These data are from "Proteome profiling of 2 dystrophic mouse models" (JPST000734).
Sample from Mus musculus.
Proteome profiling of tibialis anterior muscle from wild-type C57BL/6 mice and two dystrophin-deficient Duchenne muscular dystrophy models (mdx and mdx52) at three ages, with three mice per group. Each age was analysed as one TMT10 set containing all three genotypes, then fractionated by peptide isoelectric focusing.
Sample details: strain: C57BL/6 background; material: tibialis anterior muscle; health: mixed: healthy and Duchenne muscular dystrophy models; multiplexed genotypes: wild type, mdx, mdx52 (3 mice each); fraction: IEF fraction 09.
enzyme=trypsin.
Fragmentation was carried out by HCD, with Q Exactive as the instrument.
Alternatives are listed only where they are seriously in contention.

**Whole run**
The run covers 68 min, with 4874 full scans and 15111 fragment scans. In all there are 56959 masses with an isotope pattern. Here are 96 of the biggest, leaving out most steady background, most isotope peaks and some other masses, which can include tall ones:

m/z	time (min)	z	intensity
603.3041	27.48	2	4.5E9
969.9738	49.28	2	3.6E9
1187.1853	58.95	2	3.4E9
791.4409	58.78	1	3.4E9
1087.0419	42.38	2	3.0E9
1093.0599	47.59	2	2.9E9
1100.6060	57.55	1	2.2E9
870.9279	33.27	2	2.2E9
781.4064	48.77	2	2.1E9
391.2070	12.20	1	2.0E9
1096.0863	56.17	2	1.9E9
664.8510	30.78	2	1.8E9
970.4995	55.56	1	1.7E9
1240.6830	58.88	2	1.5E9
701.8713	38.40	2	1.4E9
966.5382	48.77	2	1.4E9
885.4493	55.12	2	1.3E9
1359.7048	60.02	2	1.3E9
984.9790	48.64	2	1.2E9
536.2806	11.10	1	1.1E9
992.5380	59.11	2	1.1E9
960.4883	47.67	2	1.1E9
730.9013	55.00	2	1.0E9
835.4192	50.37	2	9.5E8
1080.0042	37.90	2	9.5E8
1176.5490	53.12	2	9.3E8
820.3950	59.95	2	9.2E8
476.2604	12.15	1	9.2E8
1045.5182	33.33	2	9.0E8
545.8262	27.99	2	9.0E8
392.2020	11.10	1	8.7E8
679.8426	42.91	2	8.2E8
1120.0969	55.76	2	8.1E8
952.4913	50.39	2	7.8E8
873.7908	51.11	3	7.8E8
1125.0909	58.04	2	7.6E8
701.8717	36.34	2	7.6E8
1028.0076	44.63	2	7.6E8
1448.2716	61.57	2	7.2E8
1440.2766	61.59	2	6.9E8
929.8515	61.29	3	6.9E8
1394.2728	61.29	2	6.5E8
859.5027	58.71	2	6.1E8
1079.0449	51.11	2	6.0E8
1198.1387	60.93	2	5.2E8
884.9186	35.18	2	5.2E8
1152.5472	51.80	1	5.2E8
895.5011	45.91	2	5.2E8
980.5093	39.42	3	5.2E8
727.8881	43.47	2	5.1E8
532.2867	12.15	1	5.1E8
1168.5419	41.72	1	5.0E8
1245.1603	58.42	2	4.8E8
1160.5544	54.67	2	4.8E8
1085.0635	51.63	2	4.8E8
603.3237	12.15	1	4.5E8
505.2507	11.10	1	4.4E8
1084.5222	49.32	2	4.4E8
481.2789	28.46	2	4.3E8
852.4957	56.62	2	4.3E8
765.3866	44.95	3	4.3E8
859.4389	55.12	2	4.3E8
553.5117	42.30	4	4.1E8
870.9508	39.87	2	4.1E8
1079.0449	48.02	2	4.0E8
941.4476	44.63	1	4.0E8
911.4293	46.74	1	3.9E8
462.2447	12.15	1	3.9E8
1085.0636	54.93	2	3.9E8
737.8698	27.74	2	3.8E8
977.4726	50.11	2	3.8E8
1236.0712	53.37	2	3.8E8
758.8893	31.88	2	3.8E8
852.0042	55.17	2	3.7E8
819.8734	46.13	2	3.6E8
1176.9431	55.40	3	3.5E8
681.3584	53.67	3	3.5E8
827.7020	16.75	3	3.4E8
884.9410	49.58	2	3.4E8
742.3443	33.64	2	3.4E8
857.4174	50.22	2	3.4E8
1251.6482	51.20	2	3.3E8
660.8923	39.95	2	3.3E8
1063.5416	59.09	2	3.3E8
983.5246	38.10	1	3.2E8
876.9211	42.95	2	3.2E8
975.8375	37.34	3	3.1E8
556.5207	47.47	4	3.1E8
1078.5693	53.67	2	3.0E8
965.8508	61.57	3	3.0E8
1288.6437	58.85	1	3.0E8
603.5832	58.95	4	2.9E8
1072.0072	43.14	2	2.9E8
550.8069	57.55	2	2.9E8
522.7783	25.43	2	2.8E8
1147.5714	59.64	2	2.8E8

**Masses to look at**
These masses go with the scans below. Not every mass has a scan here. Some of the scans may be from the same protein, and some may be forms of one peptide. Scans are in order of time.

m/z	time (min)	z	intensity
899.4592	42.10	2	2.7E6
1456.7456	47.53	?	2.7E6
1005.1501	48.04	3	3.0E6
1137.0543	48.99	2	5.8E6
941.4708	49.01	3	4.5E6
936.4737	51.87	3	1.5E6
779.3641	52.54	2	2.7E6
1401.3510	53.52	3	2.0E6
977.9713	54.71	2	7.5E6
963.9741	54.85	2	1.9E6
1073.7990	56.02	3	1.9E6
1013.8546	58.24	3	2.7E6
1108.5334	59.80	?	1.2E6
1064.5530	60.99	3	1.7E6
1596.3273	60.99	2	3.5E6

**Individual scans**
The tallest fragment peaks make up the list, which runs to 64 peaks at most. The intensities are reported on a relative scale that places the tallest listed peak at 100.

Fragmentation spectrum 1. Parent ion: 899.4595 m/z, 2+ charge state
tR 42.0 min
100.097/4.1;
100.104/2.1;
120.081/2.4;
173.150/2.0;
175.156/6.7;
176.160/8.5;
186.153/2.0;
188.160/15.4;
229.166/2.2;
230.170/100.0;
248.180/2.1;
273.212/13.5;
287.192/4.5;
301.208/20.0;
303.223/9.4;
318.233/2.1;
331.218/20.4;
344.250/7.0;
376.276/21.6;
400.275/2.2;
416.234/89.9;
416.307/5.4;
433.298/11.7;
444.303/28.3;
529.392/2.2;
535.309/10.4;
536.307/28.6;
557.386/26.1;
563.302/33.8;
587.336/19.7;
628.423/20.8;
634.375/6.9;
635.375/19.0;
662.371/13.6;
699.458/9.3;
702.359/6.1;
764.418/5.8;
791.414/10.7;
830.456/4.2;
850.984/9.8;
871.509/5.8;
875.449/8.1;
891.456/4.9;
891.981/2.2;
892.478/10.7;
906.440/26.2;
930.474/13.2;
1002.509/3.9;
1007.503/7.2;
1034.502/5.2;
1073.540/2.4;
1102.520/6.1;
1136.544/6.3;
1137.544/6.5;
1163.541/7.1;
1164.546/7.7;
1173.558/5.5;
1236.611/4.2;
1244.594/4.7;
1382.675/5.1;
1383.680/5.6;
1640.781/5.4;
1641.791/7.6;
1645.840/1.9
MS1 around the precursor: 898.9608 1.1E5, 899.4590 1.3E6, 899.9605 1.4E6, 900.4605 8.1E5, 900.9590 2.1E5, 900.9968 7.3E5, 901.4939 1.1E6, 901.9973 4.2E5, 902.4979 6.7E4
Proposed peptide: [+229.1629]-ADFVEDQEVC[+57.0215]K[+229.1629] [99%]
Ion assignments:
120.081 immonium F
230.170 tag ion
273.212 a1
301.208 b1
376.276 y1
416.234 b2
535.309 a3
536.307 y2
563.302 b3
634.375 a4
635.375 y3
662.371 b4
764.418 y4
791.414 b5
875.449 y5-NH3
892.478 y5
906.440 b6
1007.503 y6
1034.502 b7
1136.544 y7
1137.544 y7 isotope
1163.541 b8
1164.546 b8 isotope
1244.594 b9-H2O
1382.675 y9
1383.680 y9 isotope

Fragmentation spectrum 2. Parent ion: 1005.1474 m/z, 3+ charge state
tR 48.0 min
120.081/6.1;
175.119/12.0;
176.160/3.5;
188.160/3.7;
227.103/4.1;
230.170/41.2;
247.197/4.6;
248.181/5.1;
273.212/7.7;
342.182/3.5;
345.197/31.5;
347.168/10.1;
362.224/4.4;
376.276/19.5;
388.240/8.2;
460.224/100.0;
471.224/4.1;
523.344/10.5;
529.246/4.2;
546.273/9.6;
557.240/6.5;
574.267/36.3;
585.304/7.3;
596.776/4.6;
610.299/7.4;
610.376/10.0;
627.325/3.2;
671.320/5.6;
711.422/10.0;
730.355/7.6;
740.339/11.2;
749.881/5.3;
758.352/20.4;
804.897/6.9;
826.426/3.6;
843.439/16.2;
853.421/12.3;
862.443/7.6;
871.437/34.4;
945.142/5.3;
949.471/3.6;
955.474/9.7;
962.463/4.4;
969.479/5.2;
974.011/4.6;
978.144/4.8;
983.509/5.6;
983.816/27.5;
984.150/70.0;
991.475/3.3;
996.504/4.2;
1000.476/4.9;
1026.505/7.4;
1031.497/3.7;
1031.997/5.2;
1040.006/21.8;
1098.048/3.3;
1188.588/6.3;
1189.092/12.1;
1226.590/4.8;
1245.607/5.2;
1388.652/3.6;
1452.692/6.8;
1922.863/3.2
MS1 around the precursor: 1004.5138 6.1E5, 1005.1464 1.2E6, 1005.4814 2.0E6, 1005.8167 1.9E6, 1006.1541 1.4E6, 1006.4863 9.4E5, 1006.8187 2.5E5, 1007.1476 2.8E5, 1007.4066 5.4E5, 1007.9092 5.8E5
Proposed peptide: [+229.1629]-DDNPSLPPFERPEAEAM[+15.9949]C[+57.0215]TSFK[+229.1629] selected as M+1 [65%] or another sequence or form [35%]
Ion assignments:
120.081 immonium F
227.103 int PE
230.170 tag ion
342.182 int PPF
345.197 b1
376.276 y1
460.224 b2
471.224 int PPFE
523.344 y2
546.273 a3
557.240 b3-NH3
574.267 b3
610.376 y3
627.325 int PPFER
671.320 b4
711.422 y4
730.355 a5
740.339 b5-H2O
758.352 b5
843.439 a6
853.421 b6-H2O
871.437 b6
962.463 b15++
1000.476 y6-H2O

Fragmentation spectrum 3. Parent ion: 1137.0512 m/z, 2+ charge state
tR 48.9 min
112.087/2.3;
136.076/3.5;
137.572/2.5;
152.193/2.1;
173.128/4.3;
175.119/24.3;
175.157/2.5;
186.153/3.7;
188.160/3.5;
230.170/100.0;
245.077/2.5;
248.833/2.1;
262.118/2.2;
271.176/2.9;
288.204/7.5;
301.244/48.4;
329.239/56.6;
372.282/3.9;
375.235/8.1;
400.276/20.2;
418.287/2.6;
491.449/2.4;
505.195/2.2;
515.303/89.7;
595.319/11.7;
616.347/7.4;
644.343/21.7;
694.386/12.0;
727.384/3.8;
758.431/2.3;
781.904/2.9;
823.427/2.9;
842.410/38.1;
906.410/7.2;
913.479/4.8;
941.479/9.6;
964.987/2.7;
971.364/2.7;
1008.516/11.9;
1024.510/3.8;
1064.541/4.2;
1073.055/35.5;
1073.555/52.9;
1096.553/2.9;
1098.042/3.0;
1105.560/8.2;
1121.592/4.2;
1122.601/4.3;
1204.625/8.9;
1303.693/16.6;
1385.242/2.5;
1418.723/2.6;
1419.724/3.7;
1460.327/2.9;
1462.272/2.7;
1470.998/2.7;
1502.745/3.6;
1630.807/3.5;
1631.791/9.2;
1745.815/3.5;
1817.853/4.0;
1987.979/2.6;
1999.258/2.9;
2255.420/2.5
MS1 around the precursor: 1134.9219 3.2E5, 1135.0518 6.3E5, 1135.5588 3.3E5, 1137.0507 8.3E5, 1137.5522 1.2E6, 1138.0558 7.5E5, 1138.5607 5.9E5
Proposed peptide: [+229.1629]-VADEM[+15.9949]DVM[+15.9949]LGQEVGYSIR [99%]
Ion assignments:
112.087 immonium R-NH3
136.076 immonium Y
175.119 y1
230.170 tag ion
245.077 int DE
271.176 y2-NH3
288.204 y2
301.244 a1
329.239 b1
372.282 a2
375.235 y3
400.276 b2
515.303 b3
595.319 y5
616.347 a4
644.343 b4
694.386 y6
727.384 b5-CH4SO
823.427 y7
842.410 b6-CH4SO
906.410 b6
941.479 b7-CH4SO
1008.516 y9
1121.592 y10
1122.601 y10 isotope
1204.625 y11-CH4SO
1303.693 y12-CH4SO
1418.723 y13-CH4SO
1419.724 y13-CH4SO isotope

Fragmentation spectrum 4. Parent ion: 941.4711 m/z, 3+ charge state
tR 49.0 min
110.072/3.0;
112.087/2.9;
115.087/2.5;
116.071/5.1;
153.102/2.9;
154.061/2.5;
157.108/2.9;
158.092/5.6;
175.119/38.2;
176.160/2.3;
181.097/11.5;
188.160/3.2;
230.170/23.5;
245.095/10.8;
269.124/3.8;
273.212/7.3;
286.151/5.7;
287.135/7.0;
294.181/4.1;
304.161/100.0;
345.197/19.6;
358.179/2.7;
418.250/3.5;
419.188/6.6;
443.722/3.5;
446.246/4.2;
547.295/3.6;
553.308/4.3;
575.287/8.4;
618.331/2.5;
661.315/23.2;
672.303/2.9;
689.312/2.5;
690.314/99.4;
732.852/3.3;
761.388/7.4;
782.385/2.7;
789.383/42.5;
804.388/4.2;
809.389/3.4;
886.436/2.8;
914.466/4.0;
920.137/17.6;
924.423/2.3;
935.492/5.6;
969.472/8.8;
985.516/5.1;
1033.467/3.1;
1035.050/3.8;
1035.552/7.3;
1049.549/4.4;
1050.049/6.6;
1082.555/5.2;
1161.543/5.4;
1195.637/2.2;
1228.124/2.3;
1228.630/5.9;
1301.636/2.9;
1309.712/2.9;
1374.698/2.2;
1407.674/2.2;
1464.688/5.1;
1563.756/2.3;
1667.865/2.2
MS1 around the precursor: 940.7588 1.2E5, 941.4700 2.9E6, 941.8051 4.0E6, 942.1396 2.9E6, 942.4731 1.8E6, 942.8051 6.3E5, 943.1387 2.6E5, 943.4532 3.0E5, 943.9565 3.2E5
Proposed peptide: [+229.1629]-DTEDVPM[+15.9949]ILVGNK[+229.1629]C[+57.0215]DLEDER [99%]
Ion assignments:
112.087 immonium R-NH3
157.108 y1-H2O
158.092 y1-NH3
175.119 y1
230.170 tag ion
245.095 int PM[+15.9949]
286.151 y2-H2O
287.135 y2-NH3
304.161 y2
345.197 b1
358.179 int PM[+15.9949]I
418.250 a2
419.188 y3
446.246 b2
547.295 a3
575.287 b3
661.315 y5
672.303 b4-H2O
690.314 b4
732.852 y10++
761.388 a5
782.385 y11++
789.383 b5
886.436 b6
920.137 p-CH4SO+++
969.472 b7-CH4SO
1033.467 b7
1082.555 b8-CH4SO
1195.637 b9-CH4SO
1407.674 y9
1464.688 y10
1563.756 y11

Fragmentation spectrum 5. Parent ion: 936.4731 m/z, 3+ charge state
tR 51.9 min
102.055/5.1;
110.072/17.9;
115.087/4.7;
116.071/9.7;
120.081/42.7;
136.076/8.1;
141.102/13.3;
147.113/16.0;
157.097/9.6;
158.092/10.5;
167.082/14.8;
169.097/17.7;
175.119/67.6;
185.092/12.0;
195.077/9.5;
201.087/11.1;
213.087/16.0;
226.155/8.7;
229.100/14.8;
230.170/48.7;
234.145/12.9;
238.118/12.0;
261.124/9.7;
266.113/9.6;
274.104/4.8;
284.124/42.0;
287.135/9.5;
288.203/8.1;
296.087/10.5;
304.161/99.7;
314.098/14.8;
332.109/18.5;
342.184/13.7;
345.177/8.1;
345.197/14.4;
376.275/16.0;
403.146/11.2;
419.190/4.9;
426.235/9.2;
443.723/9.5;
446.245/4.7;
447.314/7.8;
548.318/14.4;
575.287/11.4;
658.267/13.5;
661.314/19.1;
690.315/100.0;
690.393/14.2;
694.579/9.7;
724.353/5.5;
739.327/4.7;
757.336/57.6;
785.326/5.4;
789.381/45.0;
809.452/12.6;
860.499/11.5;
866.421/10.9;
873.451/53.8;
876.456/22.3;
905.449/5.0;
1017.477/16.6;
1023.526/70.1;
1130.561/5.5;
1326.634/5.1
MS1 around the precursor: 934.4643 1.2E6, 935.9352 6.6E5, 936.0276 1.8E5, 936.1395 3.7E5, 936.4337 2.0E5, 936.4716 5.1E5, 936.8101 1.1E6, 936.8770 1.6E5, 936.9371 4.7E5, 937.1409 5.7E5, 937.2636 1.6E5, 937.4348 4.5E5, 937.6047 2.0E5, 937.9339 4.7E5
Proposed peptide: [+229.1629]-DTEDVPMILVGNK[+229.1629]C[+57.0215]DLEDER selected as M+1 [99%]
Ion assignments:
102.055 immonium E
158.092 y1-NH3
175.119 y1
230.170 tag ion
287.135 y2-NH3
304.161 y2
342.184 int PMI
345.197 b1
419.190 y3
446.245 b2
575.287 b3
661.314 y5
690.315 b4
789.381 b5
1017.477 b7
1130.561 b8

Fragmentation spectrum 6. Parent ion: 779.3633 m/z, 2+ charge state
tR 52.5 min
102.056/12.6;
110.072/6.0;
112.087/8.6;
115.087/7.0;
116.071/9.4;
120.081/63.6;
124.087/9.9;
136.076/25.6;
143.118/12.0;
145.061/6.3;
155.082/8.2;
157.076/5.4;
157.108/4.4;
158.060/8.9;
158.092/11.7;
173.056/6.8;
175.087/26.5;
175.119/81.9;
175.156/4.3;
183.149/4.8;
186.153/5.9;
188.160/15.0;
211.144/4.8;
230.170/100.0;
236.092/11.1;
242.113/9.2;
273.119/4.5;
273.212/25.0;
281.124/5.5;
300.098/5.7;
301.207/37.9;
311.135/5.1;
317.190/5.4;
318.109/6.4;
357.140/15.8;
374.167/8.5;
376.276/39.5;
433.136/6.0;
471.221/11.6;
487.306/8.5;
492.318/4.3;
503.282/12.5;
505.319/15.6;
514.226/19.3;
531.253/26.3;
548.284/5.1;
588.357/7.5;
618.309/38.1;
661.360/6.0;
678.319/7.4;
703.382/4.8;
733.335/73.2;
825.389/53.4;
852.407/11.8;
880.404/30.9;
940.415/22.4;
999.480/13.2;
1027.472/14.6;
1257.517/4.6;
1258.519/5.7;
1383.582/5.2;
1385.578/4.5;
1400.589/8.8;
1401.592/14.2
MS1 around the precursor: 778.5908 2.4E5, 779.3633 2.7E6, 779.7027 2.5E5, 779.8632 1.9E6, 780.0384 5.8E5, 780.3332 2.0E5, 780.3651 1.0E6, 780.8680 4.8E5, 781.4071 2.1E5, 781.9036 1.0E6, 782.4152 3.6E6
Proposed peptide: [+229.1629]-AW[+15.9949]DDFFPGSDR [90%]
Ion assignments:
112.087 immonium R-NH3
120.081 immonium F
145.061 int GS
155.082 int PG
157.108 y1-H2O
158.092 y1-NH3
175.119 y1
230.170 tag ion
242.113 int PGS
273.119 y2-NH3
273.212 a1
301.207 b1
318.109 int W[+15.9949]D
357.140 int PGSD
433.136 int W[+15.9949]DD
503.282 b2
514.226 y5-NH3
531.253 y5
618.309 b3
678.319 y6
733.335 b4
825.389 y7
852.407 a5
880.404 b5
940.415 y8
999.480 a6
1027.472 b6
1257.517 y10
1258.519 y10 isotope

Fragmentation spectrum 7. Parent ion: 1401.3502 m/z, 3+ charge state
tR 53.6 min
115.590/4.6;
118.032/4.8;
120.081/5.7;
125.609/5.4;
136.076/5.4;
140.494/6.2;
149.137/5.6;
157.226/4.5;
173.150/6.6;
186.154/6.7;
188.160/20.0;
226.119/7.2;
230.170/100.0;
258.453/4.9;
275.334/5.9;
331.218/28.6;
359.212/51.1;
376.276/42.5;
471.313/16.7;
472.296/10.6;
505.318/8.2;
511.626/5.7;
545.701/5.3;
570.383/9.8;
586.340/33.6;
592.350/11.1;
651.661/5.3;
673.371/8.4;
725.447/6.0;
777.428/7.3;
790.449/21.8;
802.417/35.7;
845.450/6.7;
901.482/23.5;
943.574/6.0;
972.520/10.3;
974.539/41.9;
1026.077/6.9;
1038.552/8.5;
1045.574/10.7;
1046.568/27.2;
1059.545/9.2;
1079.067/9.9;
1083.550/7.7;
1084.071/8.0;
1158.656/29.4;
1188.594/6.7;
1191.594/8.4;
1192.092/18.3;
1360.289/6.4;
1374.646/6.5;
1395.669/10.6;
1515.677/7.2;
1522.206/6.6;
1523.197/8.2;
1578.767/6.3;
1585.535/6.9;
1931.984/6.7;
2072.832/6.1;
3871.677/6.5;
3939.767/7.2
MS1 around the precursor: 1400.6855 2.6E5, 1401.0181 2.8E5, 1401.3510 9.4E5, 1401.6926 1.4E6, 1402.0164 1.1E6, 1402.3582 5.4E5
Proposed peptide: [+229.1629]-ELNSEVASETESTVDSEFSRPQFEDLAPSPTSEK[+229.1629] selected as M+1 [55%] or [+229.1629]-ELNSEVASETESTVDSEFSRPQ[+0.9840]FEDLAPSPTSEK[+229.1629] [35%]
Ion assignments, assuming the first:
120.081 immonium F
226.119 int PQ
230.170 tag ion
331.218 a1
359.212 b1
376.276 y1
472.296 b2
505.318 y2
586.340 b3
592.350 y3
673.371 b4
790.449 y5
802.417 b5
901.482 b6
972.520 b7
974.539 y7
1045.574 y8
1046.568 y8 isotope
1059.545 b8
1158.656 y9
1188.594 b9
1522.206 b25++

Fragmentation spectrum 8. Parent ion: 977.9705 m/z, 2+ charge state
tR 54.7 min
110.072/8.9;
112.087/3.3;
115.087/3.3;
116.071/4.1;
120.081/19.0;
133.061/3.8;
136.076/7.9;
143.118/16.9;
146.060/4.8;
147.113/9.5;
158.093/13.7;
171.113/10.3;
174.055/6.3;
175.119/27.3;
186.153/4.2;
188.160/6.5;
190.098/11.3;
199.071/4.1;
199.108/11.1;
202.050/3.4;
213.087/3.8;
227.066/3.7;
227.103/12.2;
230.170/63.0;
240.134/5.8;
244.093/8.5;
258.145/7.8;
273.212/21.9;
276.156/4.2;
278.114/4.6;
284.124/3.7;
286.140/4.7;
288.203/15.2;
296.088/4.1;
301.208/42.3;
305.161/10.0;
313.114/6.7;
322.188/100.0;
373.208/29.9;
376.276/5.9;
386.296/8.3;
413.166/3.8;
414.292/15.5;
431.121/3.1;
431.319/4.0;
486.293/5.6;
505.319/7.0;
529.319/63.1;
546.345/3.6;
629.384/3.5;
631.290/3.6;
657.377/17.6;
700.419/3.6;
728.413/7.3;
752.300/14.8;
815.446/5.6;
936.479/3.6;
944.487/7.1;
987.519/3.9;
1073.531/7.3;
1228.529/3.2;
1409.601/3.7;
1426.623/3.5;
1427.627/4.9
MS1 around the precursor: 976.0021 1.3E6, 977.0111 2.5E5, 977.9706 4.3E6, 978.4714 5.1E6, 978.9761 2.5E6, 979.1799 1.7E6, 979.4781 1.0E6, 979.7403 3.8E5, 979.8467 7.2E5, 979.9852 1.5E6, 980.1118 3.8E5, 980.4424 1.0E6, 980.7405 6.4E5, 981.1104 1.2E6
Proposed peptide: [+229.1629]-ALDQASEEIW[+31.9898]NDFR [85%] or another sequence or form [15%]
Ion assignments:
112.087 immonium R-NH3
120.081 immonium F
158.093 y1-NH3
175.119 y1
230.170 tag ion
244.093 int DQ
273.212 a1
301.208 b1
305.161 y2-NH3
322.188 y2
386.296 a2
414.292 b2
529.319 b3
629.384 a4
657.377 b4
700.419 a5
728.413 b5
752.300 y5-NH3
815.446 b6
944.487 b7
1073.531 b8
1409.601 y11-NH3
1426.623 y11
1427.627 y11 isotope

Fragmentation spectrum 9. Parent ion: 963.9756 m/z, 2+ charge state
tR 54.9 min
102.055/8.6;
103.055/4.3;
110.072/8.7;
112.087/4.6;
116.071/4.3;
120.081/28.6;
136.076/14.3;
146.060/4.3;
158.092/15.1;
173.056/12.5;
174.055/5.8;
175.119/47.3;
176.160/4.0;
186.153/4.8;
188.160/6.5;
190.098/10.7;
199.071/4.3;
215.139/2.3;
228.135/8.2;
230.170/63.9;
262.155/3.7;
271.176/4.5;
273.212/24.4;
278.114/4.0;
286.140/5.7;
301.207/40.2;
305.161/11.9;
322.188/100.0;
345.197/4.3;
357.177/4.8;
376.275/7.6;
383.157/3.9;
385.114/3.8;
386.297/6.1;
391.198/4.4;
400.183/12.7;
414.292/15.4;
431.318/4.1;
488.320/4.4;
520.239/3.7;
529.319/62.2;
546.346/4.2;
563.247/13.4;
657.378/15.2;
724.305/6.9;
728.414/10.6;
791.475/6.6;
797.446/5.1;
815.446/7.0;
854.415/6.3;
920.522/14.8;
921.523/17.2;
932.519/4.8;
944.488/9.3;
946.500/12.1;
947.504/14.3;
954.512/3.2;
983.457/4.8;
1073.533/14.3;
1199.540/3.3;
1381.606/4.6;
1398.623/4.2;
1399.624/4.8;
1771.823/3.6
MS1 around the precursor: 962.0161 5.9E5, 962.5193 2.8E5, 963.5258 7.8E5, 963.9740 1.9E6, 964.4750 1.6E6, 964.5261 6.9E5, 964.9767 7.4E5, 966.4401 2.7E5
Relative to scan 8, the neutral mass is about 27.99 Da lighter. The peaks in common include that scan's b3, b4, b5, b6, b7, b8, y1 and y2. Moved by the same mass: scan 8's y11 to 1398.623.
Proposed peptide: [+229.1629]-ALDQASEEIW[+3.9949]NDFR [85%] or another sequence or form [15%]
Ion assignments:
102.055 immonium E
112.087 immonium R-NH3
120.081 immonium F
158.092 y1-NH3
175.119 y1
230.170 tag ion
273.212 a1
301.207 b1
305.161 y2-NH3
322.188 y2
357.177 int LDQ
386.297 a2
414.292 b2
529.319 b3
657.378 b4
724.305 y5-NH3
728.414 b5
815.446 b6
854.415 y6
944.488 b7
983.457 y7
1073.533 b8
1199.540 y9
1381.606 y11-NH3
1398.623 y11
1399.624 y11 isotope

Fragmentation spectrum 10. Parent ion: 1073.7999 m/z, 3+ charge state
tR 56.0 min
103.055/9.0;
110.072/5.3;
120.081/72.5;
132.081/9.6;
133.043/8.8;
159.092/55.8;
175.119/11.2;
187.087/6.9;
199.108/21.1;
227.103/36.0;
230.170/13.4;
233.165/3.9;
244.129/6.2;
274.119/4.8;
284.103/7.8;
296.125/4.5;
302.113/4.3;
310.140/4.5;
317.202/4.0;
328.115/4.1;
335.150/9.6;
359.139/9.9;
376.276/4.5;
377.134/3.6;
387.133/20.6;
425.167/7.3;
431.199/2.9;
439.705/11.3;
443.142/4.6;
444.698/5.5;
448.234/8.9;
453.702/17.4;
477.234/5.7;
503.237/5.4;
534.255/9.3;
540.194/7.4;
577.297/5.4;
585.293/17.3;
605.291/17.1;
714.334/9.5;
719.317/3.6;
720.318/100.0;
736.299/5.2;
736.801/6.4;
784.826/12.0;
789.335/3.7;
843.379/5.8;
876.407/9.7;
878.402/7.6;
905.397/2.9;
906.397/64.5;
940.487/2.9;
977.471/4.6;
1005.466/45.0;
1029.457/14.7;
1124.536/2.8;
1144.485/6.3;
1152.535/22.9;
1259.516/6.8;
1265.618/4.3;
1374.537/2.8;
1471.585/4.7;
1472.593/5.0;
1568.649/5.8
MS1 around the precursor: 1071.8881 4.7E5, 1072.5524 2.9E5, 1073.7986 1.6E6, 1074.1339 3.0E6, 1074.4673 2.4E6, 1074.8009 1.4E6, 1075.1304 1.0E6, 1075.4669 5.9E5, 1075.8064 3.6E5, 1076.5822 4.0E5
Proposed peptide: [+229.1629]-SC[+57.0215]GADWVFIPEC[+57.0215]PPDDDWEEHLC[+57.0215]R [99%]
Ion assignments:
110.072 immonium H
120.081 immonium F
133.043 immonium C(cam)
159.092 immonium W
175.119 y1
199.108 int PE-CO
227.103 int PE
230.170 tag ion
274.119 int DW-CO
302.113 int DW
310.140 int PPD
317.202 b1
328.115 int PDD
335.150 y2
387.133 int PEC[+57.0215]
425.167 int PPDD
443.142 int PDDD
448.234 y3
477.234 b2
534.255 b3
540.194 int PPDDD
577.297 a4
585.293 y4
605.291 b4
714.334 y5
720.318 b5
736.299 y11++
736.801 y11++ isotope
784.826 y12++
843.379 y6
878.402 a6
906.397 b6
977.471 a7
1005.466 b7
1029.457 y7
1124.536 a8
1144.485 y8
1152.535 b8
1259.516 y9
1265.618 b9
1374.537 y10
1471.585 y11
1472.593 y11 isotope
1568.649 y12

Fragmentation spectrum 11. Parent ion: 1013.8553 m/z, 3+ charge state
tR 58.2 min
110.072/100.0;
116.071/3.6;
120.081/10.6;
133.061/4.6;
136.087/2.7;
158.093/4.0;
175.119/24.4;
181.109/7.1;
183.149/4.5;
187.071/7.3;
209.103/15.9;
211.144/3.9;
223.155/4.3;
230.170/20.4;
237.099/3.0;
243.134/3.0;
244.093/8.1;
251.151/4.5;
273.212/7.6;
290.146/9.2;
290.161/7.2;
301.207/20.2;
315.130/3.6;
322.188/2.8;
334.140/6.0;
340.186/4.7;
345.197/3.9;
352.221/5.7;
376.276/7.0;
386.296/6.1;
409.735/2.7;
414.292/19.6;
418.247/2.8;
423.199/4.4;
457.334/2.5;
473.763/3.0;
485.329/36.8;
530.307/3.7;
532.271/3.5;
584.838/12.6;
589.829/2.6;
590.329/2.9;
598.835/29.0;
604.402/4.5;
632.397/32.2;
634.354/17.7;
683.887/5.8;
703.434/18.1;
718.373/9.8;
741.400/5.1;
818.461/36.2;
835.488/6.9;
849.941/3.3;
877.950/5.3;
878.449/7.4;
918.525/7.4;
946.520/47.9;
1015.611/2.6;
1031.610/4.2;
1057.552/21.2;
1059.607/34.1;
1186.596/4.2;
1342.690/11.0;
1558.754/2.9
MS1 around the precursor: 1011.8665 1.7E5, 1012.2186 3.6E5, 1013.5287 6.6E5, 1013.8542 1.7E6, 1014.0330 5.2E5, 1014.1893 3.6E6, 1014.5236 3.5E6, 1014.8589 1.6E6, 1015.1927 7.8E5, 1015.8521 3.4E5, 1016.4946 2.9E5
Proposed peptide: [+229.1629]-AIAFADQLHAVDTDGVEPLESVLEDR [99%]
Ion assignments:
110.072 immonium H
120.081 immonium F
158.093 y1-NH3
175.119 y1
181.109 int HA-CO
183.149 int PL-CO
187.071 int AD
209.103 int HA
211.144 int PL
223.155 int LH-CO
230.170 tag ion
243.134 int LE
244.093 int DQ
251.151 int LH
273.212 a1
290.146 y2
301.207 b1
315.130 int ADQ
322.188 int LHA
334.140 int FAD
340.186 int EPL
386.296 a2
414.292 b2
423.199 int HAVD
457.334 a3
485.329 b3
532.271 y4
589.829 b9-H2O++
590.329 b9-H2O++ isotope
598.835 b9++
604.402 a4
632.397 b4
634.354 b10++
683.887 b11++
703.434 b5
718.373 y6
741.400 b12++
818.461 b6
877.950 b15++
878.449 b15++ isotope
918.525 a7
946.520 b7
1031.610 a8
1057.552 y9
1059.607 b8
1186.596 y10
1342.690 y12
1558.754 y14

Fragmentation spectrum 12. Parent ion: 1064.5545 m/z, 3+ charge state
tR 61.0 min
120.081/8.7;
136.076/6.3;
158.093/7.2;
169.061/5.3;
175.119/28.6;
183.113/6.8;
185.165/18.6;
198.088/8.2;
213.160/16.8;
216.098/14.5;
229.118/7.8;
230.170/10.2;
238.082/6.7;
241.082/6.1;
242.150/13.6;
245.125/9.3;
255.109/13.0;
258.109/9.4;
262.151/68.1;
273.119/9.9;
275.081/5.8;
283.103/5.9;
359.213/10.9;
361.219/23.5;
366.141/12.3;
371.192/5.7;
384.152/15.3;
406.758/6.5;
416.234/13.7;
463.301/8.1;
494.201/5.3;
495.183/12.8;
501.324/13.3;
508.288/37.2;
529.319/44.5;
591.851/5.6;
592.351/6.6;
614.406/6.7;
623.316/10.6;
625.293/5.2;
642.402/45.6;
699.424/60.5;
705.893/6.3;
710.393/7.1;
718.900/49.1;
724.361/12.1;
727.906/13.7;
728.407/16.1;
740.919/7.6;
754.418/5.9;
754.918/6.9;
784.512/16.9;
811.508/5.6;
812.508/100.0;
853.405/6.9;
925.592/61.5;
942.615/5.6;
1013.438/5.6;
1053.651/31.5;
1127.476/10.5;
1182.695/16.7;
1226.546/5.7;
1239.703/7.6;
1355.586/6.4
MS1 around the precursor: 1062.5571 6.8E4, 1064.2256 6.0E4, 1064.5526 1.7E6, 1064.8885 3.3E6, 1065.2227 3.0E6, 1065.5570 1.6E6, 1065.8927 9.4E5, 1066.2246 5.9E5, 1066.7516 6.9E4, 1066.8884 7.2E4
Proposed peptide: [+229.1629]-EGLIGLLQEGNTAVLVEVNC[+57.0215]ETDFVSR [99%]
Ion assignments:
120.081 immonium F
158.093 y1-NH3
175.119 y1
185.165 int VL-CO
198.088 int NT-H2O
213.160 int VL
216.098 int NT
229.118 int VE
230.170 tag ion
242.150 int LQ
245.125 y2-NH3
255.109 int GNT-H2O
258.109 int QE
262.151 y2
273.119 int GNT
275.081 int NC[+57.0215]
359.213 b1
361.219 y3
371.192 int LQE
416.234 b2
501.324 a3
508.288 y4
529.319 b3
614.406 a4
623.316 y5
642.402 b4
699.424 b5
724.361 y6
784.512 a6
812.508 b6
853.405 y7
925.592 b7
1013.438 y8
1053.651 b8
1127.476 y9
1182.695 b9
1226.546 y10
1239.703 b10
1355.586 y11

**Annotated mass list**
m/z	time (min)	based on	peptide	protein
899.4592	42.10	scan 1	[+229.1629]-ADFVEDQEVC[+57.0215]K[+229.1629]	Alb
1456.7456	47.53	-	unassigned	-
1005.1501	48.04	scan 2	[+229.1629]-DDNPSLPPFERPEAEAM[+15.9949]C[+57.0215]TSFK[+229.1629] selected as M+1 (uncertain)	Alb, if the peptide is right
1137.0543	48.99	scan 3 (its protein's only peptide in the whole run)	[+229.1629]-VADEM[+15.9949]DVM[+15.9949]LGQEVGYSIR	Dhx15 (rests on one peptide)
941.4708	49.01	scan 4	[+229.1629]-DTEDVPM[+15.9949]ILVGNK[+229.1629]C[+57.0215]DLEDER	Rap1a
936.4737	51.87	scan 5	[+229.1629]-DTEDVPMILVGNK[+229.1629]C[+57.0215]DLEDER selected as M+1	Rap1a
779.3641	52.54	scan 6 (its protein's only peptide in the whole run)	[+229.1629]-AW[+15.9949]DDFFPGSDR	Arl6ip5 (rests on one peptide)
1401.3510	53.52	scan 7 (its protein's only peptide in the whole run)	[+229.1629]-ELNSEVASETESTVDSEFSRPQFEDLAPSPTSEK[+229.1629] selected as M+1 (uncertain)	Dtna (rests on one peptide)
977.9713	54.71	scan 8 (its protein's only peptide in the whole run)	[+229.1629]-ALDQASEEIW[+31.9898]NDFR	Metap2 (rests on one peptide)
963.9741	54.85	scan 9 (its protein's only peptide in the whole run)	[+229.1629]-ALDQASEEIW[+3.9949]NDFR	Metap2 (rests on one peptide)
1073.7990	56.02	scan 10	[+229.1629]-SC[+57.0215]GADWVFIPEC[+57.0215]PPDDDWEEHLC[+57.0215]R	Pfkm
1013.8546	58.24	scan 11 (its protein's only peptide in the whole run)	[+229.1629]-AIAFADQLHAVDTDGVEPLESVLEDR	Gatc (rests on one peptide)
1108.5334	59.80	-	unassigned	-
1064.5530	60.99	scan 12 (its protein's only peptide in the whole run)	[+229.1629]-EGLIGLLQEGNTAVLVEVNC[+57.0215]ETDFVSR	Tsfm (rests on one peptide)
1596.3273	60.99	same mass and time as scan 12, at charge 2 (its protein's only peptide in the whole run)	[+229.1629]-EGLIGLLQEGNTAVLVEVNC[+57.0215]ETDFVSR	Tsfm (rests on one peptide)